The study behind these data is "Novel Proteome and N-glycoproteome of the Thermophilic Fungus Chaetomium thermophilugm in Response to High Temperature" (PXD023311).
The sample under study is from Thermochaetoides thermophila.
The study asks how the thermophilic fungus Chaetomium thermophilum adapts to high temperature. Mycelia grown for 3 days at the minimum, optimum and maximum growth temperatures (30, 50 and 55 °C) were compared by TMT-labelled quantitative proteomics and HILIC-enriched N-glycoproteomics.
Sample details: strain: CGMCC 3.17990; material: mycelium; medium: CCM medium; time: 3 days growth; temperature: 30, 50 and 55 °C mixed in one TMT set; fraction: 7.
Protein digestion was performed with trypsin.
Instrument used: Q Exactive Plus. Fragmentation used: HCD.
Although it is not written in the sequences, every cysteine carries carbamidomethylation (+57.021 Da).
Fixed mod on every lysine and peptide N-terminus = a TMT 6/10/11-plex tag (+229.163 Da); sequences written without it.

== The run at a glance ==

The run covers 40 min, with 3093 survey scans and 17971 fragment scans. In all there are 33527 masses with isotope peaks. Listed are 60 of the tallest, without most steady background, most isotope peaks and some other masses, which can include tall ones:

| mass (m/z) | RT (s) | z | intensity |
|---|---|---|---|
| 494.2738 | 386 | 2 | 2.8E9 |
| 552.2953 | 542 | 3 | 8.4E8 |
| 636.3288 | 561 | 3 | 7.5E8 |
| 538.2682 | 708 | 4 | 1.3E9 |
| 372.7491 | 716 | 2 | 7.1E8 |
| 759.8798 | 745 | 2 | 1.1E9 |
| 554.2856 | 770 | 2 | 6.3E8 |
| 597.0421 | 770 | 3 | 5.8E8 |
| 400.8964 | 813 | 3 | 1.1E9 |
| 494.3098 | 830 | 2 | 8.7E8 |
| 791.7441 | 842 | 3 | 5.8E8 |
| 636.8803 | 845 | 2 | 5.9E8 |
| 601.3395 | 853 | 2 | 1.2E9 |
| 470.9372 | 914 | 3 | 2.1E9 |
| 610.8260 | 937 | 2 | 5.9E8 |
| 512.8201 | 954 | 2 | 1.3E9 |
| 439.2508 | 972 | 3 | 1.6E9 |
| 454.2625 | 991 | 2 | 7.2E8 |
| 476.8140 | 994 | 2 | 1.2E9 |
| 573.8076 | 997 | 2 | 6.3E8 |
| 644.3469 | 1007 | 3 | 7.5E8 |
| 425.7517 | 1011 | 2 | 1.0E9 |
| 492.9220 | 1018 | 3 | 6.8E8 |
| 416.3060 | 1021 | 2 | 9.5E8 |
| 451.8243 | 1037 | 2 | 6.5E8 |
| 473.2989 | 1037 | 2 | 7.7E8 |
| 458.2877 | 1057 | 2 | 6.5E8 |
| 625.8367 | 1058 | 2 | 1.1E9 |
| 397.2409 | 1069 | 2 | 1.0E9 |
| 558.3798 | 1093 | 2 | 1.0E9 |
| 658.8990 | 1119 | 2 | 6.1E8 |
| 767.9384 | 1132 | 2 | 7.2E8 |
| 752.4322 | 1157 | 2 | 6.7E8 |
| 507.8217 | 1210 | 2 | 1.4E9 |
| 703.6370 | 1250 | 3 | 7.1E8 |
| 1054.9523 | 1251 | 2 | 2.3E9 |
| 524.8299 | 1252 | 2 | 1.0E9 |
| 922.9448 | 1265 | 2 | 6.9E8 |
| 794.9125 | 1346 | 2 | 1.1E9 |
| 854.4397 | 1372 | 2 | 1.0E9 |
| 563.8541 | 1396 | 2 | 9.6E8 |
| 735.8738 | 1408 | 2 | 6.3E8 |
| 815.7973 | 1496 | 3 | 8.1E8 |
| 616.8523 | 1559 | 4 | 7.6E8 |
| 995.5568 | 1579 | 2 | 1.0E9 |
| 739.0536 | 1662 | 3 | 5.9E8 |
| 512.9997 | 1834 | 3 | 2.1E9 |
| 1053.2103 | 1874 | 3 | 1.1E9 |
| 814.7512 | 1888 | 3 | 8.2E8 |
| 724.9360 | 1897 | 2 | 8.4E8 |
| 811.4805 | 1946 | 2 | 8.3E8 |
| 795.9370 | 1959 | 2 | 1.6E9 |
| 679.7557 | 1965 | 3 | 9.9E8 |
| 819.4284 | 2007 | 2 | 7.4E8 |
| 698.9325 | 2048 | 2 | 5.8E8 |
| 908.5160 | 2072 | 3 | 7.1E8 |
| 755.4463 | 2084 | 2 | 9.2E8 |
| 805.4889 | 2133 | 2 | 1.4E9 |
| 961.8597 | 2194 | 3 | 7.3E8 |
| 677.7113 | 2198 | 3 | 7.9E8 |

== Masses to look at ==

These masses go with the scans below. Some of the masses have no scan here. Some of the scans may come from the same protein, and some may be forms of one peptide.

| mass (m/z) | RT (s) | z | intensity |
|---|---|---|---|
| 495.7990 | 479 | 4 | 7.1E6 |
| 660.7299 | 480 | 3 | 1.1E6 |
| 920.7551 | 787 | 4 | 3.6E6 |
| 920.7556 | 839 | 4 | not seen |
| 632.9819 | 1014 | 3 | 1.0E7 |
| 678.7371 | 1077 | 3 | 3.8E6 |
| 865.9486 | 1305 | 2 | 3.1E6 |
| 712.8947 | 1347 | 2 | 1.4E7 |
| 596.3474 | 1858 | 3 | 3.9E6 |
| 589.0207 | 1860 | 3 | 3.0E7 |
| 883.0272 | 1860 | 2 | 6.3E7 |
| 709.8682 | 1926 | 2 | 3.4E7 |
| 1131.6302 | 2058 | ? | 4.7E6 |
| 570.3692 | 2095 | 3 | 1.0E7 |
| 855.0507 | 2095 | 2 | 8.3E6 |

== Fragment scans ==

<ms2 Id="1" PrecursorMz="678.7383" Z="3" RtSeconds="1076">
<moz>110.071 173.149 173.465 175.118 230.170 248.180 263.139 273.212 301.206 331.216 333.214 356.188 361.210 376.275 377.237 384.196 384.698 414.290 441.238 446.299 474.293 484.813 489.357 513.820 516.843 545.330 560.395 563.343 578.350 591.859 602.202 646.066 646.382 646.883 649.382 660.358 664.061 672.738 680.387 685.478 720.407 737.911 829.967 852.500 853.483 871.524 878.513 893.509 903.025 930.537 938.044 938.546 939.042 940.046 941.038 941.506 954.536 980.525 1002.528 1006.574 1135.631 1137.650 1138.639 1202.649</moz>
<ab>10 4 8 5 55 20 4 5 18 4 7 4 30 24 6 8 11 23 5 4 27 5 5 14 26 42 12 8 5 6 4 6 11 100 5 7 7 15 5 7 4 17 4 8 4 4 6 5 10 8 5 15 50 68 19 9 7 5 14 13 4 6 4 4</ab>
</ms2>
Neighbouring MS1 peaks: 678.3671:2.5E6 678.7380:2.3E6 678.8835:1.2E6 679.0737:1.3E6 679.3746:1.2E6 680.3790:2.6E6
Assigned peaks: 376.275 = y1, 489.357 = y2, 560.395 = y3, 516.843 = y5(2+), 852.500 = y12(2+), 331.216 = b1, 1002.528 = b8, 680.387 = b9(2+), 737.911 = b10(2+), 829.967 = b12(2+), 672.738 = precursor-18(3+), 230.170 = whole tag
Proposed peptides:
1) TGTTSPLDKDALK [0.99]

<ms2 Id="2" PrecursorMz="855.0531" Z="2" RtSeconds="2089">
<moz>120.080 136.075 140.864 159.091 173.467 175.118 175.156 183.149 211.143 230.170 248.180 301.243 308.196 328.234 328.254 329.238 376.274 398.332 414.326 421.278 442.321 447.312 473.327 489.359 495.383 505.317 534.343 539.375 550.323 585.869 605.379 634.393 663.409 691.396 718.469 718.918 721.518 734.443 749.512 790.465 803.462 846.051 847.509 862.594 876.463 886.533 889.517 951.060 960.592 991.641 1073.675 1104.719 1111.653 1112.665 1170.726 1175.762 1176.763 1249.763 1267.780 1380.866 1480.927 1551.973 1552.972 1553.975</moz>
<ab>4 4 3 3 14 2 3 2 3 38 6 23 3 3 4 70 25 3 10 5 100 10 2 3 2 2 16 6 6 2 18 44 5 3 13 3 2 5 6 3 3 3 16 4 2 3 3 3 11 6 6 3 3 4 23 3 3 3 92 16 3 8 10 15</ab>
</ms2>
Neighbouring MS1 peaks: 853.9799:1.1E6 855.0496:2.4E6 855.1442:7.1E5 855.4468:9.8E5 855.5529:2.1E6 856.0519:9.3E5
Assigned peaks: 376.274 = y1, 447.312 = y2, 534.343 = y3, 605.379 = y4, 718.469 = y5, 847.509 = y6, 960.592 = y7, 1073.675 = y8, 1170.726 = y9, 585.869 = y9(2+), 1267.780 = y10, 634.393 = y10(2+), 1380.866 = y11, 329.238 = b1, 442.321 = b2, 539.375 = b3, 749.512 = b5, 862.594 = b6, 991.641 = b7, 1104.719 = b8, 1175.762 = b9, 1249.763 = y10-18, 301.243 = a1, 414.326 = a2, 721.518 = a5, 846.051 = precursor-18(2+), 183.149 = internal LP-28, 211.143 = internal LP, 308.196 = internal LPP, 421.278 = internal LPPL, 550.323 = internal PPLLE, 663.409 = internal PPLLEL, 230.170 = whole tag, 1176.763 = b9 isotope
Proposed peptides:
1) VLPPLLELASAK [0.99]

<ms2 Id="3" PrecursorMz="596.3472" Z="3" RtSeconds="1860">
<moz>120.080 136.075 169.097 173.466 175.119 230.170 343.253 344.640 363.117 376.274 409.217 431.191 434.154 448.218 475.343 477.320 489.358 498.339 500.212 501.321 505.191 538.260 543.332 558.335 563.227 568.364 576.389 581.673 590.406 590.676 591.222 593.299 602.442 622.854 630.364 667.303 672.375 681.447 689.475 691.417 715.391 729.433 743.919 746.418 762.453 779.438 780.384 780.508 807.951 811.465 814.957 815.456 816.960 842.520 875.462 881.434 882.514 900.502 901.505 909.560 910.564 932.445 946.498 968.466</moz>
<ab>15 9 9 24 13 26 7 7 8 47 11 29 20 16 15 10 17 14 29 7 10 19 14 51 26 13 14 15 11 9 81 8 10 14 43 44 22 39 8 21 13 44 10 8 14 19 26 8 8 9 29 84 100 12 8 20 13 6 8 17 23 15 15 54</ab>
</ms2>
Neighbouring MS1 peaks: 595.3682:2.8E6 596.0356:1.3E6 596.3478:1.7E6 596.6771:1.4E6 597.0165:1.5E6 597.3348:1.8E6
Assigned peaks: -
Proposed peptides: no peptide assigned

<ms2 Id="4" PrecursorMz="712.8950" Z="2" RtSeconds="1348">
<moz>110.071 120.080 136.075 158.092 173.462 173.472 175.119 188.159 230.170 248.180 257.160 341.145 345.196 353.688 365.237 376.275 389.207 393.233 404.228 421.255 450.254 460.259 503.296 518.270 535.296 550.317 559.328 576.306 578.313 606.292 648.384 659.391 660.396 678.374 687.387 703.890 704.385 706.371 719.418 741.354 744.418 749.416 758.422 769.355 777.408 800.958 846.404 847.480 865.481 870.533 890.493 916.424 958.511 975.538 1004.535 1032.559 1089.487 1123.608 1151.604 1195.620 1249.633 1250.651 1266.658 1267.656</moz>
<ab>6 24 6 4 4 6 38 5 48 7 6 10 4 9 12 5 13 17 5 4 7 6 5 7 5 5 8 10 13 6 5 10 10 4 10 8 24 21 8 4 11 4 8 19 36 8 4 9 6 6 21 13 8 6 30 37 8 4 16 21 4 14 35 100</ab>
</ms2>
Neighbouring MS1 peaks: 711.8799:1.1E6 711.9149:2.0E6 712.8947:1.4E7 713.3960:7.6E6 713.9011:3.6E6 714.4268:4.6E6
Assigned peaks: 175.119 = y1, 421.255 = y3, 535.296 = y4, 648.384 = y5, 719.418 = y6, 847.480 = y7, 975.538 = y8, 1032.559 = y9, 393.233 = b1, 450.254 = b2, 578.313 = b3, 706.371 = b4, 777.408 = b5, 890.493 = b6, 1004.535 = b7, 1151.604 = b8, 158.092 = y1-17, 257.160 = y2-17, 404.228 = y3-17, 518.270 = y4-17, 958.511 = y8-17, 365.237 = a1, 550.317 = a3, 678.374 = a4, 749.416 = a5, 1123.608 = a8, 703.890 = precursor-18(2+), 704.385 = precursor-17(2+), 120.080 = imm(F), 136.075 = imm(Y), 230.170 = whole tag
Proposed peptides:
1) YGQQALNFVR [0.99]

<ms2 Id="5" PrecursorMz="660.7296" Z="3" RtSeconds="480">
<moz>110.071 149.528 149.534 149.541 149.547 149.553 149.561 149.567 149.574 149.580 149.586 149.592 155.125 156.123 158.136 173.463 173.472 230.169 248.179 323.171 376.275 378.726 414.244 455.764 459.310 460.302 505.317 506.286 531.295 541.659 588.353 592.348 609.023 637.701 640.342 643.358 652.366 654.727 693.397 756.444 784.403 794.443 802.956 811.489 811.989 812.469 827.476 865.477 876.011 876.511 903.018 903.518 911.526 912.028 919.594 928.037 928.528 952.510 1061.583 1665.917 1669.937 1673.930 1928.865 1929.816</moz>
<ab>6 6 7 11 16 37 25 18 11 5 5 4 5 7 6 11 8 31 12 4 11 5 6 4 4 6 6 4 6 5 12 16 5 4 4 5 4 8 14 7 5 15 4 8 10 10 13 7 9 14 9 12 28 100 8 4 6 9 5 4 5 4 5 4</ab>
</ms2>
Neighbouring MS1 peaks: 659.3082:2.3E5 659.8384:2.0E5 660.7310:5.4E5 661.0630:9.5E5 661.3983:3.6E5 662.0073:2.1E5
Assigned peaks: 376.275 = y1, 919.594 = y4, 460.302 = y4(2+), 811.489 = y8(2+), 1061.583 = b5, 531.295 = b5(2+), 802.956 = b8(2+), 794.443 = b8-17(2+), 654.727 = precursor-18(3+), 230.169 = whole tag, 811.989 = y8(2+) isotope
Proposed peptides:
1) ESEKEGEKK [0.90]

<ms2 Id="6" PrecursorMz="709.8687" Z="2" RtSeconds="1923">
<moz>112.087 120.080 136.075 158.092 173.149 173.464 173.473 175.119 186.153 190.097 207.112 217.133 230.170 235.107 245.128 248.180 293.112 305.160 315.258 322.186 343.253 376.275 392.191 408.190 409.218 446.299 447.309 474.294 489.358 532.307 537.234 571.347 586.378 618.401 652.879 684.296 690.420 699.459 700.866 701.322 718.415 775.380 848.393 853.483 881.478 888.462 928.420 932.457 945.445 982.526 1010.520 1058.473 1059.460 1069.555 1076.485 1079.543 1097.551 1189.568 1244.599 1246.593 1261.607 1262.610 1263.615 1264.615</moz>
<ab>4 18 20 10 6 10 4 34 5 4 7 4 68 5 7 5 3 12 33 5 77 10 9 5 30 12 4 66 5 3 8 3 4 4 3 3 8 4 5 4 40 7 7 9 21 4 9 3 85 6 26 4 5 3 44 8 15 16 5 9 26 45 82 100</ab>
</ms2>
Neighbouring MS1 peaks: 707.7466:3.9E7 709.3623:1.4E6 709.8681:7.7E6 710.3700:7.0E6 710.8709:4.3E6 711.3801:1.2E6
Assigned peaks: 175.119 = y1, 322.186 = y2, 409.218 = y3, 701.322 = y5, 848.393 = y6, 945.445 = y7, 1076.485 = y8, 343.253 = b1, 474.294 = b2, 571.347 = b3, 718.415 = b4, 881.478 = b5, 1010.520 = b6, 1097.551 = b7, 158.092 = y1-17, 305.160 = y2-17, 392.191 = y3-17, 684.296 = y5-17, 928.420 = y7-17, 1058.473 = y8-18, 1059.460 = y8-17, 1079.543 = b7-18, 315.258 = a1, 446.299 = a2, 690.420 = a4, 853.483 = a5, 982.526 = a6, 1069.555 = a7, 700.866 = precursor-18(2+), 207.112 = internal SF-28, 217.133 = internal PF-28, 235.107 = internal SF, 245.128 = internal PF, 293.112 = internal YE, 408.190 = internal PFY, 537.234 = internal PFYE, 112.087 = imm(R-17), 120.080 = imm(F), 136.075 = imm(Y), 230.170 = whole tag
Proposed peptides:
1) LMPFYESFR [0.99]

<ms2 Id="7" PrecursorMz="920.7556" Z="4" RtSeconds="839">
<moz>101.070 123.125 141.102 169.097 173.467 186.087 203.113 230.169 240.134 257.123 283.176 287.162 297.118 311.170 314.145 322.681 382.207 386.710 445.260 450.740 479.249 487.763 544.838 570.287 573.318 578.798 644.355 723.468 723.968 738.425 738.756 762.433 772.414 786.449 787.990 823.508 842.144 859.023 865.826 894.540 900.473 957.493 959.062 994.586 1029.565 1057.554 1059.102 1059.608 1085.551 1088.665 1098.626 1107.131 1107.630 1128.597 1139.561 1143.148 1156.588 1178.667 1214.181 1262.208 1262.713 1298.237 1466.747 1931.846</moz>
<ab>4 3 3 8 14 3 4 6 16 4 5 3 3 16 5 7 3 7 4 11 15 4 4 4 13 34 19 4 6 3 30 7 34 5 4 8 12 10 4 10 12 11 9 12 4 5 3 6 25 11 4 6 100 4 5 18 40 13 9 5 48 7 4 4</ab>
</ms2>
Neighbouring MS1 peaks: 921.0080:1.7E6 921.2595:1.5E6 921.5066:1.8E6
Assigned peaks: 1088.665 = y5, 544.838 = y5(2+), 723.468 = y6(2+), 787.990 = y7(2+), 823.508 = y8(2+), 859.023 = y9(2+), 894.540 = y10(2+), 959.062 = y11(2+), 994.586 = y12(2+), 1059.102 = y13(2+), 1107.630 = y14(2+), 738.756 = y14(3+), 1143.148 = y15(2+), 762.433 = y15(3+), 1178.667 = y16(2+), 1214.181 = y17(2+), 1262.713 = y18(2+), 842.144 = y18(3+), 1298.237 = y19(2+), 865.826 = y19(3+), 445.260 = b2, 573.318 = b3, 644.355 = b4, 772.414 = b5, 900.473 = b6, 957.493 = b7, 1085.551 = b8, 1156.588 = b9, 1466.747 = b13, 1098.626 = y14-18(2+), 1139.561 = b9-17, 1057.554 = a8, 1128.597 = a9, 141.102 = internal AP-28, 169.097 = internal AP, 186.087 = internal QG, 240.134 = internal APA, 257.123 = internal QQ, 311.170 = internal APAA, 314.145 = internal QQG, 101.070 = imm(Q), 230.169 = whole tag, 723.968 = y6(2+) isotope, 1059.608 = y13(2+) isotope
Proposed peptides:
1) SQQAQQGQAPAAAPQ(+0.98)AEAAAEKPKEEK [0.98]

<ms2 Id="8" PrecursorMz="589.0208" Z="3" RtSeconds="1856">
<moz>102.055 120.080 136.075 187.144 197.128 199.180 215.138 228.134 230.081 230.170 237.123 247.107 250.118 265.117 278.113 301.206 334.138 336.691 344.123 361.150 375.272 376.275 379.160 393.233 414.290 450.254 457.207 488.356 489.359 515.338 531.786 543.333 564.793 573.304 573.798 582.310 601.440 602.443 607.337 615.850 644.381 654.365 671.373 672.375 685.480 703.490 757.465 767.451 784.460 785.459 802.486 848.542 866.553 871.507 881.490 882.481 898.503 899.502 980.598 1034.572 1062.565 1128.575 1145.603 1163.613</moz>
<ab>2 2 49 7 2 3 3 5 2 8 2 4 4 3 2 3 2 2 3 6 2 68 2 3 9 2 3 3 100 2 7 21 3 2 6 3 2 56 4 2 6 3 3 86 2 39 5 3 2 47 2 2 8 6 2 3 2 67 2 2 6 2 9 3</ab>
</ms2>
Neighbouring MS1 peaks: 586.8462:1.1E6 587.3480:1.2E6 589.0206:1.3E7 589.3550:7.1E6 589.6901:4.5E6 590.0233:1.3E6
Assigned peaks: 376.275 = y1, 489.359 = y2, 602.443 = y3, 703.490 = y4, 866.553 = y5, 980.598 = y6, 301.206 = b1, 414.290 = b2, 543.333 = b3, 672.375 = b4, 785.459 = b5, 899.502 = b6, 1062.565 = b7, 1163.613 = b8, 685.480 = y4-18, 848.542 = y5-18, 654.365 = b4-18, 767.451 = b5-18, 881.490 = b6-18, 882.481 = b6-17, 1145.603 = b8-18, 515.338 = a3, 644.381 = a4, 757.465 = a5, 871.507 = a6, 1034.572 = a7, 187.144 = internal TL-28, 197.128 = internal TL-18, 215.138 = internal TL, 228.134 = internal LN, 237.123 = internal YT-28, 247.107 = internal YT-18, 250.118 = internal NY-28, 265.117 = internal YT, 278.113 = internal NY, 361.150 = internal NYT-18, 379.160 = internal NYT, 102.055 = imm(E), 136.075 = imm(Y), 230.170 = whole tag
Proposed peptides:
1) ALEELNYTLIK [0.99]

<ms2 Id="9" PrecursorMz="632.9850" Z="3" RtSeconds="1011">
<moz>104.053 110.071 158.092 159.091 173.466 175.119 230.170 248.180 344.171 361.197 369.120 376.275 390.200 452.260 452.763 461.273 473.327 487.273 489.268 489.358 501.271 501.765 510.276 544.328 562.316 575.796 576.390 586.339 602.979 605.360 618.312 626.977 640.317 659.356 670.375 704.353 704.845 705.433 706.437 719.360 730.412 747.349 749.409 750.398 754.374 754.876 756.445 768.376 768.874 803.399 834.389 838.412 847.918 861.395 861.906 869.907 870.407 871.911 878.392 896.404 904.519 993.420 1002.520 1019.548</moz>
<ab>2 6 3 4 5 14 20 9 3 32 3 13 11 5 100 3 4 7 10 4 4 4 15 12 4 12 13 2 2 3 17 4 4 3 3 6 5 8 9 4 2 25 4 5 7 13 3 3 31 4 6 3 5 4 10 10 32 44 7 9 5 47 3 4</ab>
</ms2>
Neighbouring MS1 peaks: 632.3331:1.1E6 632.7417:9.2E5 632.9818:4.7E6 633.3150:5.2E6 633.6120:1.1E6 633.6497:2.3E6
Assigned peaks: 175.119 = y1, 361.197 = y2, 904.519 = y5, 452.763 = y5(2+), 1019.548 = y6, 510.276 = y6(2+), 575.796 = y7(2+), 640.317 = y8(2+), 704.845 = y9(2+), 754.374 = y10(2+), 390.200 = b1, 489.268 = b2, 618.312 = b3, 747.349 = b4, 878.392 = b5, 993.420 = b6, 704.353 = b8(2+), 768.874 = b9(2+), 861.906 = b10(2+), 158.092 = y1-17, 344.171 = y2-17, 1002.520 = y6-17, 501.271 = y6-18(2+), 501.765 = y6-17(2+), 461.273 = a2, 719.360 = a4, 626.977 = precursor-18(3+), 544.328 = internal GKE, 659.356 = internal N(+0.98)GKE, 730.412 = internal GKEW, 104.053 = imm(M), 159.091 = imm(W), 230.170 = whole tag
Proposed peptides:
1) CVEEMN(+0.98)GKEWR [0.99]

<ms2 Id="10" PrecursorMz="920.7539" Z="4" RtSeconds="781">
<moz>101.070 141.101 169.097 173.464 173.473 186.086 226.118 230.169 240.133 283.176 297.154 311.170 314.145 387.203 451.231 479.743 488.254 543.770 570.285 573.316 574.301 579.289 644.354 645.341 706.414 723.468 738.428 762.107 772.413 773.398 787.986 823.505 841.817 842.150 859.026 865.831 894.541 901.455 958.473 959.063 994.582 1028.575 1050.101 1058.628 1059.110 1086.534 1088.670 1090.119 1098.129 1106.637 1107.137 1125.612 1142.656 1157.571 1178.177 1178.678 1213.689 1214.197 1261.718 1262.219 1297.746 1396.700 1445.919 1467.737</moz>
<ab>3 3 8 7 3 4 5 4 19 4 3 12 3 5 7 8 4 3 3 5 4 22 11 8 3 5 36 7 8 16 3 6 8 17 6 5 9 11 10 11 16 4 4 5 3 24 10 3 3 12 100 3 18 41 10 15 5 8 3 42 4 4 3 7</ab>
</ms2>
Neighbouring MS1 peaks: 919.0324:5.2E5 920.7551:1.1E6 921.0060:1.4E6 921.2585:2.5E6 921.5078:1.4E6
Assigned peaks: 1088.670 = y5, 1445.919 = y6, 723.468 = y6(2+), 787.986 = y7(2+), 823.505 = y8(2+), 859.026 = y9(2+), 894.541 = y10(2+), 959.063 = y11(2+), 994.582 = y12(2+), 1107.137 = y14(2+), 738.428 = y14(3+), 1142.656 = y15(2+), 762.107 = y15(3+), 1178.177 = y16(2+), 1213.689 = y17(2+), 1262.219 = y18(2+), 841.817 = y18(3+), 1297.746 = y19(2+), 574.301 = b3, 645.341 = b4, 773.398 = b5, 901.455 = b6, 958.473 = b7, 1086.534 = b8, 1157.571 = b9, 1396.700 = b12, 1467.737 = b13, 1050.101 = y13-17(2+), 1098.129 = y14-18(2+), 141.101 = internal AP-28, 169.097 = internal AP, 186.086 = internal QG, 226.118 = internal PQ, 240.133 = internal APA, 297.154 = internal QAP, 311.170 = internal APAA, 314.145 = internal QQG, 101.070 = imm(Q), 230.169 = whole tag, 842.150 = y18(3+) isotope, 1178.678 = y16(2+) isotope, 1214.197 = y17(2+) isotope
Proposed peptides:
1) SQQ(+0.98)AQQGQAPAAAPQAEAAAEKPKEEK [0.35]
2) SQ(+0.98)QAQQGQAPAAAPQAEAAAEKPKEEK [0.30]
3) SQQAQ(+0.98)QGQAPAAAPQAEAAAEKPKEEK [0.30]

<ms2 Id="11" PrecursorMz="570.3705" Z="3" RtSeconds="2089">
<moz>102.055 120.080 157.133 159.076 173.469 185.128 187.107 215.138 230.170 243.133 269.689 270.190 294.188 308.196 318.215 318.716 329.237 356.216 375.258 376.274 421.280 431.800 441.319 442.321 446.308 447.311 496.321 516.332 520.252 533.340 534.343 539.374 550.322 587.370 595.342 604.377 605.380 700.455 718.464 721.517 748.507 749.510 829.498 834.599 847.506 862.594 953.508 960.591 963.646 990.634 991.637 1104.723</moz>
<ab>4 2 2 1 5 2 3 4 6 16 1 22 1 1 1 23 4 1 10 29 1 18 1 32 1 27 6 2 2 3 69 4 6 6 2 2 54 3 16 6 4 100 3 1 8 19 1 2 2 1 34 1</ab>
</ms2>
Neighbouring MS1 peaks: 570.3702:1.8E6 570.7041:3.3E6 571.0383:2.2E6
The same neutral mass as scan 2, at another charge and at about the same time. Shared peaks include scan 2's b8, y1, y2, y3, y4, y5, y6 and y7.
Assigned peaks: 376.274 = y1, 447.311 = y2, 534.343 = y3, 605.380 = y4, 718.464 = y5, 847.506 = y6, 960.591 = y7, 329.237 = b1, 442.321 = b2, 539.374 = b3, 749.510 = b5, 862.594 = b6, 991.637 = b7, 1104.723 = b8, 516.332 = y3-18, 587.370 = y4-18, 294.188 = y4-18(2+), 700.455 = y5-18, 829.498 = y6-18, 721.517 = a5, 834.599 = a6, 963.646 = a7, 157.133 = internal LA-28, 159.076 = internal AS, 185.128 = internal LA, 215.138 = internal LE-28, 243.133 = internal LE, 308.196 = internal LPP, 356.216 = internal LLE, 421.280 = internal LPPL, 550.322 = internal PPLLE, 102.055 = imm(E), 230.170 = whole tag
Proposed peptides:
1) VLPPLLELASAK [0.99]

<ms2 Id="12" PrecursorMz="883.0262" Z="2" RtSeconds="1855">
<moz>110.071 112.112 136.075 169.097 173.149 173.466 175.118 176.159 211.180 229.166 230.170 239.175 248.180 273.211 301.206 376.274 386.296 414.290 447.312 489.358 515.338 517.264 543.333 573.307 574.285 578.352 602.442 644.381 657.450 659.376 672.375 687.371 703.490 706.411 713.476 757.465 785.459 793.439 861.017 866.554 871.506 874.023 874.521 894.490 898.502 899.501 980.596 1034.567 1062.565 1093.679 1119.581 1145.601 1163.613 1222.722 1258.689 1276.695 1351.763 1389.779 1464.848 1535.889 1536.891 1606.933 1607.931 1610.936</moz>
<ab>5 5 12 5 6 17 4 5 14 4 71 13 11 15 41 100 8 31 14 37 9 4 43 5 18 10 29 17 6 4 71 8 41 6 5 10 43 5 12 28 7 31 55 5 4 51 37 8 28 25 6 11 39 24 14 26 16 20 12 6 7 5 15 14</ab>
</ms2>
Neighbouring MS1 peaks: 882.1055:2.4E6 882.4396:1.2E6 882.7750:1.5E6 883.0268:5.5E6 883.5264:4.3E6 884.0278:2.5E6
Same neutral mass as scan 8, in a different charge state and at about the same time. Recurring here: that scan's b7, b8, y1, y2, y3, y4, y5 and y6.
Assigned peaks: 376.274 = y1, 489.358 = y2, 602.442 = y3, 703.490 = y4, 866.554 = y5, 980.596 = y6, 1093.679 = y7, 1222.722 = y8, 1351.763 = y9, 1464.848 = y10, 301.206 = b1, 414.290 = b2, 543.333 = b3, 672.375 = b4, 785.459 = b5, 899.501 = b6, 1062.565 = b7, 1163.613 = b8, 1276.695 = b9, 1389.779 = b10, 1145.601 = b8-18, 1258.689 = b9-18, 273.211 = a1, 386.296 = a2, 515.338 = a3, 644.381 = a4, 757.465 = a5, 871.506 = a6, 1034.567 = a7, 874.023 = precursor-18(2+), 874.521 = precursor-17(2+), 136.075 = imm(Y), 230.170 = whole tag
Proposed peptides:
1) ALEELNYTLIK [0.99]

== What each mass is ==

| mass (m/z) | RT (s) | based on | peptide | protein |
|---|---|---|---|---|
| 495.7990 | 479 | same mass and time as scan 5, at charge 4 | ESEKEGEKK | Polyadenylate-binding protein (G0SAP2) |
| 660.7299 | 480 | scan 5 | ESEKEGEKK | Polyadenylate-binding protein (G0SAP2) |
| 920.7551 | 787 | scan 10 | SQQ(+0.98)AQQGQAPAAAPQAEAAAEKPKEEK (site uncertain) | Polyadenylate-binding protein (G0SAP2) |
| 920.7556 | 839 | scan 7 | SQQAQQGQAPAAAPQ(+0.98)AEAAAEKPKEEK | Polyadenylate-binding protein (G0SAP2) |
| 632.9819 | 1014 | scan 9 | CVEEMN(+0.98)GKEWR | Polyadenylate-binding protein (G0SAP2) |
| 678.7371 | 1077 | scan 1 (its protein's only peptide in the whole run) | TGTTSPLDKDALK | U3 small nucleolar RNA-associated protein 10 (G0S5L1) (rests on one peptide) |
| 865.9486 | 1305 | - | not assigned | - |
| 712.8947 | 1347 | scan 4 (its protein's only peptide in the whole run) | YGQQALNFVR | Putative cellulose binding protein (G0SBF9) (rests on one peptide) |
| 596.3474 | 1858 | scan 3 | not assigned | - |
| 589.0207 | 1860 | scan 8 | ALEELNYTLIK | Polyadenylate-binding protein (G0SAP2) |
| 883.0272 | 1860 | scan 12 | ALEELNYTLIK | Polyadenylate-binding protein (G0SAP2) |
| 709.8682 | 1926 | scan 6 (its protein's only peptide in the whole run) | LMPFYESFR | TIF32 (rests on one peptide) |
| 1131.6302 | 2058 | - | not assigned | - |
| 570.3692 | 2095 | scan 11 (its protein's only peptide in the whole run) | VLPPLLELASAK | Importin N-terminal domain-containing protein (G0SB52) (rests on one peptide) |
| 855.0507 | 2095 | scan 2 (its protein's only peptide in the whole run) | VLPPLLELASAK | Importin N-terminal domain-containing protein (G0SB52) (rests on one peptide) |

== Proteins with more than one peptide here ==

- Scans 5, 7, 8, 9, 10 and 12: 4 peptides of Polyadenylate-binding protein (CTHT_0042990, G0SAP2, Chaetomium thermophilum). These scans cover residues 125-135, 305-315, 403-411 and 745-771 of its 777 residues.